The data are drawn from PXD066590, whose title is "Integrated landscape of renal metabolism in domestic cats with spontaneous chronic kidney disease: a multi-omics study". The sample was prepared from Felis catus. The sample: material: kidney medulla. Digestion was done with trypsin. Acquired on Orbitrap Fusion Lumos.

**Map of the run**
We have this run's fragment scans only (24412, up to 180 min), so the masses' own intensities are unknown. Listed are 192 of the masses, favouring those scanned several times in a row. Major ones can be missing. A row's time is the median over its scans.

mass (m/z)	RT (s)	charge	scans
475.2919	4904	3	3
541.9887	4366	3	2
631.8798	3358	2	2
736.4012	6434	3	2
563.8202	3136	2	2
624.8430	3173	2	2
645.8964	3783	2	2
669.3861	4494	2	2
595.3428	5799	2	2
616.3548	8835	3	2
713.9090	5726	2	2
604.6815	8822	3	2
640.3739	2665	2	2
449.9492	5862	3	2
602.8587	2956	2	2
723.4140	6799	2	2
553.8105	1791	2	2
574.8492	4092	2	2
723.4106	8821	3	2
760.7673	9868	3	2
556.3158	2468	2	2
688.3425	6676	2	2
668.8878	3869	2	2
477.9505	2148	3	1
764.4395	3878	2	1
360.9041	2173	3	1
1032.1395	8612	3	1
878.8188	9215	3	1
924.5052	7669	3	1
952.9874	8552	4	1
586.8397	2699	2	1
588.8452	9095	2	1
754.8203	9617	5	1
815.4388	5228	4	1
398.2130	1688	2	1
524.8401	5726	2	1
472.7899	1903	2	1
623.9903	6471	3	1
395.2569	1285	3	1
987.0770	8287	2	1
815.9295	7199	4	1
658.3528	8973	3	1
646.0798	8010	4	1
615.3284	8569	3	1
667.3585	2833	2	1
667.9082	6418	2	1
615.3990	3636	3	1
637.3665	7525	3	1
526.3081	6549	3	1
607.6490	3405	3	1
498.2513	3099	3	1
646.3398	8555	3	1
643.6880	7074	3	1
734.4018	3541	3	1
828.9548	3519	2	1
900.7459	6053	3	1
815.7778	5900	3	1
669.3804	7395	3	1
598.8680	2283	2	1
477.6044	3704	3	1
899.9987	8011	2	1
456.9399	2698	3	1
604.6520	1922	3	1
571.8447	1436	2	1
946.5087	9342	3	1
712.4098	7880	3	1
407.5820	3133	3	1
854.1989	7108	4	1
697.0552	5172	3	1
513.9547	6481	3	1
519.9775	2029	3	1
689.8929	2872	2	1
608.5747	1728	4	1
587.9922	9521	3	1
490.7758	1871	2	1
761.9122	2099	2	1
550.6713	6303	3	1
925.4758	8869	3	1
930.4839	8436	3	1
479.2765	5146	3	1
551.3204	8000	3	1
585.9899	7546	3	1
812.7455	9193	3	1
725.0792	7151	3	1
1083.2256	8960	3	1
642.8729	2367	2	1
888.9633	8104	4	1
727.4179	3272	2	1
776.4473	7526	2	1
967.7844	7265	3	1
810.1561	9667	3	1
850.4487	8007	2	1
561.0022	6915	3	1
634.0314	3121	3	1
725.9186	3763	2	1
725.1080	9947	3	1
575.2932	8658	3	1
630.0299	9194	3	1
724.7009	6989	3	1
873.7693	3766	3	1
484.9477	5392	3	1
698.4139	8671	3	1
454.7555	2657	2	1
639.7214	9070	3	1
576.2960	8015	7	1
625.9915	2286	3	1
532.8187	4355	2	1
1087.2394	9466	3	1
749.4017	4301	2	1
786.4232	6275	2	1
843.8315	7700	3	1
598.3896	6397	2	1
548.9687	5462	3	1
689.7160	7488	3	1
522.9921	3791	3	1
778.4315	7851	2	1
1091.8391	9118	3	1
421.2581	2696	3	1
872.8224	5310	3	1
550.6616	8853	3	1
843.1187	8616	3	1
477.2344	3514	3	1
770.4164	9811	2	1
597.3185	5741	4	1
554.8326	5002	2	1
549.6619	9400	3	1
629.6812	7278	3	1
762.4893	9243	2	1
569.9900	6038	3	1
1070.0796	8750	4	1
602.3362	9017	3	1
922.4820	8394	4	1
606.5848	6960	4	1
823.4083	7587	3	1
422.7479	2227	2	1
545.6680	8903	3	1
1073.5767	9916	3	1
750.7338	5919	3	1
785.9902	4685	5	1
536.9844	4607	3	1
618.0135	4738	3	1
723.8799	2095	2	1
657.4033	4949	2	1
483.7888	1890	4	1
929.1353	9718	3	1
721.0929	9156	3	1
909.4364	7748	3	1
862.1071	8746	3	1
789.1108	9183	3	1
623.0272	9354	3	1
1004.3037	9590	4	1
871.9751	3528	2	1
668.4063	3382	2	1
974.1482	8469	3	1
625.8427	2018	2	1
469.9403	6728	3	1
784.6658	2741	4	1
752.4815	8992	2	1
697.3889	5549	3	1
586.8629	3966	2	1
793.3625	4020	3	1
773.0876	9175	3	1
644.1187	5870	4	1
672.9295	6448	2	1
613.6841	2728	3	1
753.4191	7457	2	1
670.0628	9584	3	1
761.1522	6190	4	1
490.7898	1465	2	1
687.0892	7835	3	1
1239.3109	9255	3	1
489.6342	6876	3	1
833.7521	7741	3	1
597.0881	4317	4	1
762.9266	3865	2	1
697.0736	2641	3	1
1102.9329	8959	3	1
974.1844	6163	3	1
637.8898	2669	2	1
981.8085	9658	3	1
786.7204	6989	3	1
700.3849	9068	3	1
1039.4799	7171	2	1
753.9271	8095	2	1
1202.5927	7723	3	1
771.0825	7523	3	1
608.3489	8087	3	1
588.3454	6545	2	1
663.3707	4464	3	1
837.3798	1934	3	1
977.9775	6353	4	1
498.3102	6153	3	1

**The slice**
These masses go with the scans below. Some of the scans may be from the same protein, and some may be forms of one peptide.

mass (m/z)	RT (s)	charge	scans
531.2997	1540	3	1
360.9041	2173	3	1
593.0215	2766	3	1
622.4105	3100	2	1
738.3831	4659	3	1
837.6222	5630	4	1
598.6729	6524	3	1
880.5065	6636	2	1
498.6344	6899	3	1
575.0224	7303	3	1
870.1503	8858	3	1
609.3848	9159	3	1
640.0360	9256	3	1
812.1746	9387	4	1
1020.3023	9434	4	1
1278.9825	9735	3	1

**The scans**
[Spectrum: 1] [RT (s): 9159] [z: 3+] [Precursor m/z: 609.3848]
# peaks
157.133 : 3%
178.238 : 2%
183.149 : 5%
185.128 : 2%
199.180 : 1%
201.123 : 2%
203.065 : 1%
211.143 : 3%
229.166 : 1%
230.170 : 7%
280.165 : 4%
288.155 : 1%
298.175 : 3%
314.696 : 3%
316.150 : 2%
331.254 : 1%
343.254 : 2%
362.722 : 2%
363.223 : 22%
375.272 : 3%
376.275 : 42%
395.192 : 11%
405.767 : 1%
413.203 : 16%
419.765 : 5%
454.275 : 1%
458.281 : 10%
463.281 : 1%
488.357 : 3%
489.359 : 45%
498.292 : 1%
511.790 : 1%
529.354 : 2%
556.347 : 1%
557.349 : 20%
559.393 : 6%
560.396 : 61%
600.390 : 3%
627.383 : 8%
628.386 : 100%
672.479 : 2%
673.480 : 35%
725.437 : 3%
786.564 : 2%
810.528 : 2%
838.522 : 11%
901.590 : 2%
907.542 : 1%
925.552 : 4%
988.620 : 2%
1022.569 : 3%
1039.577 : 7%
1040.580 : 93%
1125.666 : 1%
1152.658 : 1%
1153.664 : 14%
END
Sequence: [+229.1629]-LDVAPISDIIAIK[+229.1629]
How sure: 0.99
Source protein: Electron transfer flavoprotein subunit alpha, mitochondrial (ETFA, A0ABI7Y222)
Interpreted peaks: y1 (376.275), y2 (489.359), y3 (560.396), y4 (673.480), y5 (786.564), y6 (901.590), y7 (988.620), b1 (343.254), b2 (458.281), b3 (557.349), b4 (628.386), b5 (725.437), b6 (838.522), b7 (925.552), b8 (1040.580), b9 (1153.664), b7-H2O (907.542), b8-H2O (1022.569), a3 (529.354), a4 (600.390), a6 (810.528), a9 (1125.666), int. IA-CO (157.133), int. PI-CO (183.149), int. IA (185.128), int. IS (201.123), int. SD (203.065), int. PI (211.143), int. PIS-H2O (280.165), int. PIS (298.175), int. ISD (316.150), int. PISD (413.203), whole tag (230.170)

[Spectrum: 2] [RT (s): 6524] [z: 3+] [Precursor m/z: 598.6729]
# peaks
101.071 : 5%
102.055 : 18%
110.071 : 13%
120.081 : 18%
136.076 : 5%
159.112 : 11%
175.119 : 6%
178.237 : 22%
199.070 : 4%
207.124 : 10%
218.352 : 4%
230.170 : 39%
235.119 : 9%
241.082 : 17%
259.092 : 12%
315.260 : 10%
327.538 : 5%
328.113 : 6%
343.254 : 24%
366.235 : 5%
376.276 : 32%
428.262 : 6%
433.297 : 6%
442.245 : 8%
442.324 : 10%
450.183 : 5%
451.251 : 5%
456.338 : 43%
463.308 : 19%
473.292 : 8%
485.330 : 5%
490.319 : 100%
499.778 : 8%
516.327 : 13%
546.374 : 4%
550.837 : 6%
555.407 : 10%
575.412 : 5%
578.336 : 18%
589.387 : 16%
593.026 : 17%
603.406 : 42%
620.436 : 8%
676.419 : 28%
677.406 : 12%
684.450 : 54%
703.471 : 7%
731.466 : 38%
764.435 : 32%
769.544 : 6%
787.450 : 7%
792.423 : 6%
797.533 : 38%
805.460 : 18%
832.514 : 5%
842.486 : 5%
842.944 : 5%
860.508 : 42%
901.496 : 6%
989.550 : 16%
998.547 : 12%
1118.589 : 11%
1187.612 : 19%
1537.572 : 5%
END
Sequence: [+229.1629]-LIFQEEESVNK[+229.1629]
How sure: 0.99
Source protein: LPS responsive beige-like anchor protein (LRBA, A0ABI7YHW0)
Interpreted peaks: y1 (376.276), y2 (490.319), y3 (589.387), y4 (676.419), y5 (805.460), b1 (343.254), b2 (456.338), b3 (603.406), b4 (731.466), b5 (860.508), b6 (989.550), b7 (1118.589), y2-NH3 (473.292), y5-H2O (787.450), b8-H2O (1187.612), a1 (315.260), a3 (575.412), a4 (703.471), a5 (832.514), int. EE-H2O (241.082), int. EE (259.092), Imm-Q (101.071), Imm-E (102.055), Imm-F (120.081), whole tag (230.170)

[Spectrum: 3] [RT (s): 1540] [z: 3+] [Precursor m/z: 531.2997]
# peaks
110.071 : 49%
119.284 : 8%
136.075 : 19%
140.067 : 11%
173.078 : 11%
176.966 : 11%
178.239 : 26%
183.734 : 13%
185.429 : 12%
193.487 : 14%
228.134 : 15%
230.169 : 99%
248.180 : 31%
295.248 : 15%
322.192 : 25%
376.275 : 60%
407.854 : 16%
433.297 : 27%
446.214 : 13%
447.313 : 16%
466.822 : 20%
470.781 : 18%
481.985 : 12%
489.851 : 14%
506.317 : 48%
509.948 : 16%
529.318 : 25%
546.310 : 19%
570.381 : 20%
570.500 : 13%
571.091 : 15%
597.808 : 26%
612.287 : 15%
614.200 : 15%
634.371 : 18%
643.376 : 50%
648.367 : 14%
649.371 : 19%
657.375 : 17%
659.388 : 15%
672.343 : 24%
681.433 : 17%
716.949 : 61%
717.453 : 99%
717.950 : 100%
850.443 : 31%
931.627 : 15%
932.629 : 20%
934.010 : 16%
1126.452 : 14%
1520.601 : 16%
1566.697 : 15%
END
Sequence: [+229.1629]-LYHVSNSEGK[+229.1629]
How sure: 0.99
Source protein: Villin-1 (VIL1, A0ABI7YPH3)
Interpreted peaks: y1 (376.275), y2 (433.297), y4 (649.371), y6 (850.443), b2 (506.317), b3 (643.376), b3^2 (322.192), Imm-H (110.071), Imm-Y (136.075), whole tag (230.169)

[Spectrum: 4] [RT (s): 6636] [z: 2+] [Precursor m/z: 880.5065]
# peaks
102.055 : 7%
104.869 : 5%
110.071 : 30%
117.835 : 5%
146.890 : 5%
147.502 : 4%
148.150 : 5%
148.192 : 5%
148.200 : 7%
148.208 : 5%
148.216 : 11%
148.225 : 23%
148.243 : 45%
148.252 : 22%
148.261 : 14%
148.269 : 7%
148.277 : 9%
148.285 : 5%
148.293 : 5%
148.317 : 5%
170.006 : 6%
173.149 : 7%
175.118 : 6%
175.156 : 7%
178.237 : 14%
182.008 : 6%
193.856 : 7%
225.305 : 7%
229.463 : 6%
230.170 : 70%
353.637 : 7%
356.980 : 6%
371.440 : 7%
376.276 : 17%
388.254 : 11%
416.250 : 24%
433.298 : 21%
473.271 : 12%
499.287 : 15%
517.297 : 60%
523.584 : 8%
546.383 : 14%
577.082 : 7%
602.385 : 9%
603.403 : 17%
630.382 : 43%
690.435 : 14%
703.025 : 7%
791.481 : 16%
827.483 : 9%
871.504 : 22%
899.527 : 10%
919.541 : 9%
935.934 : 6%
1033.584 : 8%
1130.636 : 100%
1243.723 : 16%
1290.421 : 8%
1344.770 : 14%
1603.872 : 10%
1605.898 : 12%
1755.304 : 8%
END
Sequence: [+229.1629]-WTLPNQTSGLGK[+229.1629]
How sure: 0.99
Source protein: Villin-1 (VIL1, A0ABI7YPH3)
Interpreted peaks: y1 (376.276), y2 (433.298), y3 (546.383), y4 (603.403), y5 (690.435), y6 (791.481), y7 (919.541), y8 (1033.584), y9 (1130.636), y10 (1243.723), y11 (1344.770), b1 (416.250), b2 (517.297), b3 (630.382), b2-H2O (499.287), a1 (388.254), a3 (602.385), precursor-H2O^2 (871.504), whole tag (230.170)

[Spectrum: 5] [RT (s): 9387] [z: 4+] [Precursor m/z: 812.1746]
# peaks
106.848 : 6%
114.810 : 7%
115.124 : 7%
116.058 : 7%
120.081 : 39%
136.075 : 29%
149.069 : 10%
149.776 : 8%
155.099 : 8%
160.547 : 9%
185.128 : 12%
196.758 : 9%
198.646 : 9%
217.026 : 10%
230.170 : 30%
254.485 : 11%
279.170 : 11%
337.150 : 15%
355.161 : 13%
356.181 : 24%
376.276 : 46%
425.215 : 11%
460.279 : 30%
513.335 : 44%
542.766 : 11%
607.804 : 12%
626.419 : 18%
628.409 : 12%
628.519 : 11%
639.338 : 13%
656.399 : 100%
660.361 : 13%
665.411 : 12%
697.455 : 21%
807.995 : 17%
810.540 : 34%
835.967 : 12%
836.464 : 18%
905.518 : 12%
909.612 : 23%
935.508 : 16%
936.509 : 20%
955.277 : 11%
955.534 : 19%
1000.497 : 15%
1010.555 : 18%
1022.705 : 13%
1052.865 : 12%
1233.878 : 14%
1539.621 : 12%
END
Sequence: [+229.1629]-MVPVPSSTFGSFFDGDC[+57.0215]YIVLAIHK[+229.1629]
How sure: 0.90
Source protein: Villin-1 (VIL1, A0ABI7YPH3)
Interpreted peaks: y1 (376.276), y2 (513.335), y3 (626.419), y4 (697.455), y5 (810.540), y6 (909.612), b2 (460.279), b4 (656.399), b8-H2O (1010.555), a4 (628.409), int. LA (185.128), Imm-F (120.081), Imm-Y (136.075), whole tag (230.170)

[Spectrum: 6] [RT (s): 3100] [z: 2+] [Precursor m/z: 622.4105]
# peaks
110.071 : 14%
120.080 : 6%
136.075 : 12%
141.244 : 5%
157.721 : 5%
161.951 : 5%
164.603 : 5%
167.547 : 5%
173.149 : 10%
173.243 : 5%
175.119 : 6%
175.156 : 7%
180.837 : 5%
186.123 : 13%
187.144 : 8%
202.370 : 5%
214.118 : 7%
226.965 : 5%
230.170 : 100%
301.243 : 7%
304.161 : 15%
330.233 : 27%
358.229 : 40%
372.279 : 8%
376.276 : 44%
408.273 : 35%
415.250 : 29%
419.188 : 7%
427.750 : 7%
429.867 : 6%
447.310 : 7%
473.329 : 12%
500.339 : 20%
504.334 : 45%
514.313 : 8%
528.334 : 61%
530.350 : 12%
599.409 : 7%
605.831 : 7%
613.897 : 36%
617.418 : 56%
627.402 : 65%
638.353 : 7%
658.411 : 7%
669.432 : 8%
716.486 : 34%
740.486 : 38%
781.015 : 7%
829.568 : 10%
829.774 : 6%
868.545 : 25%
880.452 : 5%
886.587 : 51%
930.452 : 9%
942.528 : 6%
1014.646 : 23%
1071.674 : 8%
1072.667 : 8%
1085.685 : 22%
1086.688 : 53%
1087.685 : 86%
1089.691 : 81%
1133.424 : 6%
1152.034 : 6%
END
Sequence: [+229.1629]-QGLVIQK[+229.1629]
How sure: 0.99
Source protein: Villin-1 (VIL1, A0ABI7YPH3)
Interpreted peaks: y1 (376.276), y2 (504.334), y3 (617.418), y4 (716.486), y5 (829.568), y6 (886.587), b1 (358.229), b2 (415.250), b3 (528.334), b4 (627.402), b5 (740.486), b6 (868.545), y3-H2O (599.409), a1 (330.233), a3 (500.339), precursor-NH3^2 (613.897), whole tag (230.170)

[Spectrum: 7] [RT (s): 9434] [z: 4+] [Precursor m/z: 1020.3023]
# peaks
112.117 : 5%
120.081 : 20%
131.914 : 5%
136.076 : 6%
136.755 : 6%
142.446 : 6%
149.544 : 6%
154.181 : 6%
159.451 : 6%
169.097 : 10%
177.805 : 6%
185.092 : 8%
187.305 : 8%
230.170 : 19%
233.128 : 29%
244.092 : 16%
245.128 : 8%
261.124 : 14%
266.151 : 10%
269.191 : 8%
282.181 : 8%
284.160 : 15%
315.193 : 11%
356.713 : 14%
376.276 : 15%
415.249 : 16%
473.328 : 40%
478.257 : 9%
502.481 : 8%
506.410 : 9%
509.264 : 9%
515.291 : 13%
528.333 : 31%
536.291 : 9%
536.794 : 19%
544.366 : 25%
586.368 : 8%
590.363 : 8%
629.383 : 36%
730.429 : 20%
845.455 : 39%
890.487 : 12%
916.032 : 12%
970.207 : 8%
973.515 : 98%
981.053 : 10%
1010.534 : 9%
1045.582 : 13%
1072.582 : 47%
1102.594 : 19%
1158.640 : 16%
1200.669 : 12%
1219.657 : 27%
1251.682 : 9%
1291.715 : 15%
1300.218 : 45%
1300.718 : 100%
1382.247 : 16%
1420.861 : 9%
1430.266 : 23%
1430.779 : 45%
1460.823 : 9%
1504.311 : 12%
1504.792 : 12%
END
Sequence: [+229.1629]-GQLTTDQVFPYPSVLNEEQTQFLK[+229.1629]ELVGPVSR
How sure: 0.90
Source protein: Very long-chain specific acyl-CoA dehydrogenase, mitochondrial (ACADVL, A0ABI7XMS7)
Interpreted peaks: y5 (515.291), y14^2 (916.032), y18^2 (1158.640), y20^2 (1251.682), y21^2 (1300.218), y23^2 (1430.266), b2 (415.249), b3 (528.333), b4 (629.383), b5 (730.429), b6 (845.455), b7 (973.515), b8 (1072.582), b9 (1219.657), y21-NH3^2 (1291.715), int. PS (185.092), int. PY-CO (233.128), int. DQ (244.092), int. FP (245.128), int. PY (261.124), int. PSV-H2O (266.151), int. PSV (284.160), Imm-F (120.081), Imm-Y (136.076), whole tag (230.170), y21^2 13C (1300.718), y23^2 13C (1430.779)

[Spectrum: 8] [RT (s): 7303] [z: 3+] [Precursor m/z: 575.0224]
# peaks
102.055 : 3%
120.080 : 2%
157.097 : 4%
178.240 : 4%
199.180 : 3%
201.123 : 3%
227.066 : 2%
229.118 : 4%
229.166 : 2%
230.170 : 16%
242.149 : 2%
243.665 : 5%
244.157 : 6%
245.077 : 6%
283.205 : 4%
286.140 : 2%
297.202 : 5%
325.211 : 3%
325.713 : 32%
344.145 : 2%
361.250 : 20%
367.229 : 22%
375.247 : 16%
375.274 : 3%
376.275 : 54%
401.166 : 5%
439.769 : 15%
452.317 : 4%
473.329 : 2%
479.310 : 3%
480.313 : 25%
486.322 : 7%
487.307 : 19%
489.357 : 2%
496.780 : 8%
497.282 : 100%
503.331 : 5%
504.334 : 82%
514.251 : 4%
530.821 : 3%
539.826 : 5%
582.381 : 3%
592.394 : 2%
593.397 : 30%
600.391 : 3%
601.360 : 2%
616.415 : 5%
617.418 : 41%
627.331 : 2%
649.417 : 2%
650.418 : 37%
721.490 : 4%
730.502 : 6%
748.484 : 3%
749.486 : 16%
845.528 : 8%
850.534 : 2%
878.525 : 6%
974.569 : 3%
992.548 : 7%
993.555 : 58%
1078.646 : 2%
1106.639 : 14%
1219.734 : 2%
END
Sequence: [+229.1629]-HLLGVEDLLQK[+229.1629]
How sure: 0.99
Source protein: Spectrin beta chain (SPTBN1, A0ABI7VRP5)
Interpreted peaks: y1 (376.275), y2 (504.334), y3 (617.418), y4 (730.502), y5 (845.528), y6 (974.569), b1 (367.229), b2 (480.313), b3 (593.397), b3^2 (297.202), b4 (650.418), b4^2 (325.713), b5 (749.486), b5^2 (375.247), b6 (878.525), b6^2 (439.769), b7 (993.555), b7^2 (497.282), b8 (1106.639), b9 (1219.734), y2-H2O (486.322), y2-NH3 (487.307), y2-NH3^2 (244.157), y3-NH3 (600.391), b9-H2O^2 (601.360), a2 (452.317), a5 (721.490), a6 (850.534), a8 (1078.646), int. GV (157.097), int. VE-CO (201.123), int. ED-H2O (227.066), int. VE (229.118), int. LQ (242.149), int. ED (245.077), int. GVE (286.140), int. VED (344.145), int. GVED (401.166), Imm-E (102.055), whole tag (230.170)

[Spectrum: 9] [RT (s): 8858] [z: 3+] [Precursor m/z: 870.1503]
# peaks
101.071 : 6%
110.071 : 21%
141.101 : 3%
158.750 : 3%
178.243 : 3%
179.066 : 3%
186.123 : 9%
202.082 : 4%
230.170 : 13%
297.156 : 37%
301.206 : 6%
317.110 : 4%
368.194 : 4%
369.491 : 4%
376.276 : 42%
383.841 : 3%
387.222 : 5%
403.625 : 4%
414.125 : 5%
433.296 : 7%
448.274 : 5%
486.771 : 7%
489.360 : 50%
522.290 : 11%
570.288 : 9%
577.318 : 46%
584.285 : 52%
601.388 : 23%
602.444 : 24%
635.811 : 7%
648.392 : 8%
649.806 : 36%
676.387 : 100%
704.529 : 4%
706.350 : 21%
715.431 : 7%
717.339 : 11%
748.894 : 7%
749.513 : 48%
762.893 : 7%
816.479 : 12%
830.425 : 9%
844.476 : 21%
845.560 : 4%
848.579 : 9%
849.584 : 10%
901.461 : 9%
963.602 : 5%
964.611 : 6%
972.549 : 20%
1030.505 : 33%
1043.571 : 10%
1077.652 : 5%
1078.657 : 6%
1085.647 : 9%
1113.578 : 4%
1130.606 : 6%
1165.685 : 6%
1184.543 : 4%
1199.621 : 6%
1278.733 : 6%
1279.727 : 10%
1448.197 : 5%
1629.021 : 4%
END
Sequence: [+229.1629]-AFEVPAQASSLNSNDVFILK[+229.1629]
How sure: 0.99
Source protein: Villin-1 (VIL1, A0ABI7YPH3)
Interpreted peaks: y1 (376.276), y2 (489.360), y3 (602.444), y4 (749.513), y5 (848.579), y6 (963.602), y7 (1077.652), y9 (1278.733), b1 (301.206), b2 (448.274), b3 (577.318), b4 (676.387), b6 (844.476), b8 (1043.571), b9 (1130.606), b9-NH3 (1113.578), b10-H2O (1199.621), a4 (648.392), a6 (816.479), int. NS (202.082), int. PAQ (297.156), int. SND (317.110), int. PAQA (368.194), Imm-Q (101.071), whole tag (230.170), y7 13C (1078.657)

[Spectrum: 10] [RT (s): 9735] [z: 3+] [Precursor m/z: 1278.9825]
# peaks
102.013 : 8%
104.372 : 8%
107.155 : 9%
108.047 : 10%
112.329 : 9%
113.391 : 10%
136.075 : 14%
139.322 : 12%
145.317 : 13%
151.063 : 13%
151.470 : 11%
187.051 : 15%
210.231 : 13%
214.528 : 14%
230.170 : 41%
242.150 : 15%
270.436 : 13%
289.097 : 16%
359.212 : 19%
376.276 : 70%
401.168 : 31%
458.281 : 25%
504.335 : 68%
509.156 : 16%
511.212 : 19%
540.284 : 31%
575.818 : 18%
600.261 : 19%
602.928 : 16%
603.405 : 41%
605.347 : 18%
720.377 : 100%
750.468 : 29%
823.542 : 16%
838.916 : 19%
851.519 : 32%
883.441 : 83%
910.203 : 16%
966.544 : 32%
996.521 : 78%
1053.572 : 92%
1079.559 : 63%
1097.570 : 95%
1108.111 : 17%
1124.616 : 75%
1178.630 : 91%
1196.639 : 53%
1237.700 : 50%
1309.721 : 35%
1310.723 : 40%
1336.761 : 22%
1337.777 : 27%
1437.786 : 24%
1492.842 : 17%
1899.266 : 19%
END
Sequence: [+229.1629]-EVFDYLTVLQC[+57.0215]C[+57.0215]PTSDGAAAAVLASDTFVQK[+229.1629]
How sure: 0.99
Source protein: Sterol carrier protein 2 (SCP2, A0ABI7ZBT2)
Interpreted peaks: y1 (376.276), y2 (504.335), y3 (603.405), y4 (750.468), y5 (851.519), y6 (966.544), y7 (1053.572), y8 (1124.616), y9 (1237.700), y10 (1336.761), b1 (359.212), b2 (458.281), b3 (605.347), b4 (720.377), b5 (883.441), b6 (996.521), b7 (1097.570), b8 (1196.639), b9 (1309.721), b10 (1437.786), b7-H2O (1079.559), b8-H2O (1178.630), int. LQ (242.150), int. QC[+57.0215] (289.097), int. PTSD (401.168), Imm-Y (136.075), whole tag (230.170), b9 13C (1310.723)

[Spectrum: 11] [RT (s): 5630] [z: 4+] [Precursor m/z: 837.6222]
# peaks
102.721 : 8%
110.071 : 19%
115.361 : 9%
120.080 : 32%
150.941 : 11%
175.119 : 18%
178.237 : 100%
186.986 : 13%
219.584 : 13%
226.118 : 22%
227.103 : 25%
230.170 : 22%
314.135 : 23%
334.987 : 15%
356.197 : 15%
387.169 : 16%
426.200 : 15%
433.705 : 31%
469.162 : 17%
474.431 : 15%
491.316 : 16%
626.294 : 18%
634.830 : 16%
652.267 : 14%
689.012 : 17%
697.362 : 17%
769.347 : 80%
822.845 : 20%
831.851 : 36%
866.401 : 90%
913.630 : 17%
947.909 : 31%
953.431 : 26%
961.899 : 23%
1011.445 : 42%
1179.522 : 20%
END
Sequence: EAEEEFWHNQHPQPYVFPESPGGTSYER
How sure: 0.90
Source protein: NADH dehydrogenase [ubiquinone] 1 beta subcomplex subunit 9 (NDUFB9, A0ABI7YNV7)
Interpreted peaks: y1 (175.119), y7 (769.347), y8 (866.401), y8^2 (433.705), y9 (953.431), y11 (1179.522), b13^2 (831.851), b16^2 (1011.445), b13-H2O^2 (822.845), int. PQ (226.118), int. PE (227.103), int. PES (314.135), Imm-H (110.071), Imm-F (120.080)

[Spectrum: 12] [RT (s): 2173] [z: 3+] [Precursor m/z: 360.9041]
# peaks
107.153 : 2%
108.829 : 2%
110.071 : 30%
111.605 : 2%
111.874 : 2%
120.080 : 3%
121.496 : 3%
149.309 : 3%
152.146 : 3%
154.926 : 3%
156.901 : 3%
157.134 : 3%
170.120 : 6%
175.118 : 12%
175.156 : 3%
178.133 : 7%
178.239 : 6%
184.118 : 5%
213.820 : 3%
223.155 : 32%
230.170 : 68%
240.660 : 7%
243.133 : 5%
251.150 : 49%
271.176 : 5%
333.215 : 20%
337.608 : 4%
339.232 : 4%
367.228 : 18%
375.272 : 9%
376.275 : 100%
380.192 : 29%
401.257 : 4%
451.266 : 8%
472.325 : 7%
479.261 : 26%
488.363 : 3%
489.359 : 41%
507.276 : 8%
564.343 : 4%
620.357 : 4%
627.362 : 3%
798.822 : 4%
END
Sequence: HLEVLIK[+229.1629]
How sure: 0.99
Source protein: Sterol carrier protein 2 (SCP2, A0ABI7ZBT2)
Interpreted peaks: y1 (376.275), y2 (489.359), y6^2 (472.325), b2 (251.150), b3 (380.192), b4 (479.261), a2 (223.155), a4 (451.266), int. LE (243.133), Imm-H (110.071), whole tag (230.170)

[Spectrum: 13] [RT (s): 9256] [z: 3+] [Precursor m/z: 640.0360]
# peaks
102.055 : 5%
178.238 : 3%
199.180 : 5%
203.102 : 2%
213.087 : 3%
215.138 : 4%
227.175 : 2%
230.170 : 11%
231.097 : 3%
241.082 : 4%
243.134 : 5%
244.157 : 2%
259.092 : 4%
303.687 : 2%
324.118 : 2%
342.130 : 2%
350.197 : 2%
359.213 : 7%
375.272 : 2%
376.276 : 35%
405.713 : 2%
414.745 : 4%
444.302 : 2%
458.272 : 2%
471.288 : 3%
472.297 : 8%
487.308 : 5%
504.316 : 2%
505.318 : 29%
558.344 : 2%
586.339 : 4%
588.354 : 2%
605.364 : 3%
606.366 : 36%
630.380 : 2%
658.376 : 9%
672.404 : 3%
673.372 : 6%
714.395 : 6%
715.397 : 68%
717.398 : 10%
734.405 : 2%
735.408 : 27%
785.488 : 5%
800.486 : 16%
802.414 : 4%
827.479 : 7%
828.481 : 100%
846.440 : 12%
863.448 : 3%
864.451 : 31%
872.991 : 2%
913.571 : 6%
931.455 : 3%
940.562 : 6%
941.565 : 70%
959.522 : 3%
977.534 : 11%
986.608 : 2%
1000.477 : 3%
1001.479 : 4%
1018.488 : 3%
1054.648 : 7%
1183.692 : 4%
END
Sequence: [+229.1629]-ELWGLLIEETEK[+229.1629]
How sure: 0.99
Source protein: Spectrin beta chain (SPTBN1, A0ABI7VRP5)
Interpreted peaks: y1 (376.276), y2 (505.318), y3 (606.366), y3^2 (303.687), y4 (735.408), y5 (864.451), y6 (977.534), b1 (359.213), b2 (472.297), b3 (658.376), b4 (715.397), b5 (828.481), b6 (941.565), b7 (1054.648), b8 (1183.692), y2-H2O (487.308), y2-H2O^2 (244.157), y3-H2O (588.354), y4-H2O (717.398), y5-H2O (846.440), y6-H2O (959.522), a2 (444.302), a3 (630.380), a5 (800.486), a6 (913.571), int. LL-CO (199.180), int. ET-CO (203.102), int. ET-H2O (213.087), int. IE-CO (215.138), int. LL (227.175), int. ET (231.097), int. EE-H2O (241.082), int. IE (243.134), int. EE (259.092), Imm-E (102.055), whole tag (230.170)

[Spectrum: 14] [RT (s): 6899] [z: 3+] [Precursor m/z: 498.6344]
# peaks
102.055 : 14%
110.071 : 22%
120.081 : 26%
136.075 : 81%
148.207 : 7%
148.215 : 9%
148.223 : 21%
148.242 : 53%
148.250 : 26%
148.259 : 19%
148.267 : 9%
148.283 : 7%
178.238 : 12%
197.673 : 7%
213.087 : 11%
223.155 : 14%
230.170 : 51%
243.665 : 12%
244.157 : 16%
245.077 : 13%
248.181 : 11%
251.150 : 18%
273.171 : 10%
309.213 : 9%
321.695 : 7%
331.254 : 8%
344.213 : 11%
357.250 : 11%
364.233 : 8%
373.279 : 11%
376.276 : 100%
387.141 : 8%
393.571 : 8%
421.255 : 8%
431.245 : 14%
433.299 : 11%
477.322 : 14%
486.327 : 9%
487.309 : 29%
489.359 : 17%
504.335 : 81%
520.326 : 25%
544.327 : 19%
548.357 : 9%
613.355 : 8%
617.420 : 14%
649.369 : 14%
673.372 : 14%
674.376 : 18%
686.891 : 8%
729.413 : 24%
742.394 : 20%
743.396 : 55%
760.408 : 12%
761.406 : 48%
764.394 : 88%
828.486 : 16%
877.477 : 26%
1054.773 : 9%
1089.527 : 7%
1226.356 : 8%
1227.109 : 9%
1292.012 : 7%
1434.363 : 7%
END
Relative to scan 8, this peptide measures about 229.16 Da lighter. Shared peaks include that scan's y1, y2 and y3. Moved by the same mass: that scan's b2 to 251.150, b3 to 364.233, b4 to 421.255, b5 to 520.326, b6 to 649.369.
Sequence: HLLGVEDLLQK[+229.1629]
How sure: 0.99
Source protein: Spectrin beta chain (SPTBN1, A0ABI7VRP5)
Interpreted peaks: y1 (376.276), y2 (504.335), y3 (617.420), y3^2 (309.213), b2 (251.150), b3 (364.233), b4 (421.255), b5 (520.326), b6 (649.369), b7 (764.394), b8 (877.477), y2-H2O (486.327), y2-NH3 (487.309), y2-NH3^2 (244.157), a2 (223.155), Imm-E (102.055), Imm-H (110.071), whole tag (230.170)

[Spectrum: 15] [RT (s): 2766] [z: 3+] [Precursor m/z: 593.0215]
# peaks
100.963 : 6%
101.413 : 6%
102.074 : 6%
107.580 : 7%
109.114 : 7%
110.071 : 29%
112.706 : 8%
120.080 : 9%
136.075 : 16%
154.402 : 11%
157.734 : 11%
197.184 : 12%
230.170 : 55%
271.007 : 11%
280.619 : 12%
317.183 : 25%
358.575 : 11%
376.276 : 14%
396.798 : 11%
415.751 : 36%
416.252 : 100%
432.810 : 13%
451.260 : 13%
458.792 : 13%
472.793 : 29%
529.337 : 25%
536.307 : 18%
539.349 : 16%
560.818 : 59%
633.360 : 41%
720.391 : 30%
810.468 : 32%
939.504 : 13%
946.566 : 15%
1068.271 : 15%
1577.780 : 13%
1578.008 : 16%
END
Sequence: [+229.1629]-K[+229.1629]EDLISPC[+57.0215]K[+229.1629]
How sure: 0.99
Source protein: Rho-associated protein kinase (ROCK1, A0ABI7WP36)
Interpreted peaks: y1 (376.276), y2 (536.307), y3 (633.360), y3^2 (317.183), y4 (720.391), y6 (946.566), b3^2 (416.252), b4^2 (472.793), b5^2 (529.337), whole tag (230.170)

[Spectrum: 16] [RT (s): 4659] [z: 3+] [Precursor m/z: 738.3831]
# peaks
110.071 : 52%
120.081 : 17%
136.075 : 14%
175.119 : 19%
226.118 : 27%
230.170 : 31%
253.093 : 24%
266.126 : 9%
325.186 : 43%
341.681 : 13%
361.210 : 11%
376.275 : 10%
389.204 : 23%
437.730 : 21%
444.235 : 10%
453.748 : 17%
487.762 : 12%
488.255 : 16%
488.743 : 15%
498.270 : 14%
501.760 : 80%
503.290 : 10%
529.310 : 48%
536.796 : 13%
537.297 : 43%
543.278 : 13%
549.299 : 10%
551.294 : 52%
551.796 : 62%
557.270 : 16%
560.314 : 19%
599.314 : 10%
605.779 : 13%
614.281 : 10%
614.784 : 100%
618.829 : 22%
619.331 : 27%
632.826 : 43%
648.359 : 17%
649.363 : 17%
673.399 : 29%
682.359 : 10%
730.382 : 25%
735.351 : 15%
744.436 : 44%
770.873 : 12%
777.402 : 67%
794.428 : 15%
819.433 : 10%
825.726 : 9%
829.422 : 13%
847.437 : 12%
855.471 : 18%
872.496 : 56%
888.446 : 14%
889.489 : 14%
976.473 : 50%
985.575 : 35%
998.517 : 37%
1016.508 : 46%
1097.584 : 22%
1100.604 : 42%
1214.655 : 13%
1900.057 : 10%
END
Sequence: [+229.1629]-MHTTFEHDIQALGTQVR
How sure: 0.99
Source protein: Spectrin beta chain (SPTBN1, A0ABI7VRP5)
Interpreted peaks: y1 (175.119), y4 (503.290), y5 (560.314), y6 (673.399), y7 (744.436), y8 (872.496), y9 (985.575), y10 (1100.604), y11^2 (619.331), b1 (361.210), b2 (498.270), b3 (599.314), b5 (847.437), b6 (976.473), b6^2 (488.743), b7^2 (557.270), b8^2 (614.784), b10^2 (735.351), b11^2 (770.873), y8-NH3 (855.471), b4-H2O (682.359), b4-H2O^2 (341.681), b5-H2O (829.422), b8-H2O^2 (605.779), a5 (819.433), int. HD (253.093), Imm-H (110.071), Imm-F (120.081), whole tag (230.170)
Another precursor seems to contribute: [+229.1629]-LEEETGQVVGFHQPGSIR [z=3] - y5 (529.310), b4 (730.382), y7 (794.428), b6 (888.446), y9 (998.517), b7 (1016.508), y10 (1097.584)

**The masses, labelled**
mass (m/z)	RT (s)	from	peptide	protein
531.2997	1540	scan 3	[+229.1629]-LYHVSNSEGK[+229.1629]	VIL1
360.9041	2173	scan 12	HLEVLIK[+229.1629]	SCP2
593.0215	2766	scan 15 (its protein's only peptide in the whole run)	[+229.1629]-K[+229.1629]EDLISPC[+57.0215]K[+229.1629]	ROCK1 (rests on one peptide)
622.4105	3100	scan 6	[+229.1629]-QGLVIQK[+229.1629]	VIL1
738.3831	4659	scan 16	[+229.1629]-MHTTFEHDIQALGTQVR	SPTBN1
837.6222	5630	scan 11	EAEEEFWHNQHPQPYVFPESPGGTSYER	NDUFB9
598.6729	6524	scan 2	[+229.1629]-LIFQEEESVNK[+229.1629]	LRBA
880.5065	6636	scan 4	[+229.1629]-WTLPNQTSGLGK[+229.1629]	VIL1
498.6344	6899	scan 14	HLLGVEDLLQK[+229.1629]	SPTBN1
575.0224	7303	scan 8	[+229.1629]-HLLGVEDLLQK[+229.1629]	SPTBN1
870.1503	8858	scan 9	[+229.1629]-AFEVPAQASSLNSNDVFILK[+229.1629]	VIL1
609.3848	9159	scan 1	[+229.1629]-LDVAPISDIIAIK[+229.1629]	ETFA
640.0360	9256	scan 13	[+229.1629]-ELWGLLIEETEK[+229.1629]	SPTBN1
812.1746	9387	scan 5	[+229.1629]-MVPVPSSTFGSFFDGDC[+57.0215]YIVLAIHK[+229.1629]	VIL1
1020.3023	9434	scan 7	[+229.1629]-GQLTTDQVFPYPSVLNEEQTQFLK[+229.1629]ELVGPVSR	ACADVL
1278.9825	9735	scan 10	[+229.1629]-EVFDYLTVLQC[+57.0215]C[+57.0215]PTSDGAAAAVLASDTFVQK[+229.1629]	SCP2

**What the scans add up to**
- Scans 3, 4, 5, 6 and 9: 5 peptides of Villin-1 (VIL1, A0ABI7YPH3). These scans cover residues 29-53, 113-119, 255-264, 349-360 and 530-549 of its 827 residues.
- Scans 8, 13, 14 and 16: 3 peptides of Spectrin beta chain (SPTBN1, A0ABI7VRP5). These scans cover residues 546-556, 1559-1570 and 1832-1848 of its 2351 residues.
- Scans 10 and 12: 2 peptides of Sterol carrier protein 2 (SCP2, A0ABI7ZBT2). These scans cover residues 161-167 and 232-262 of its 562 residues.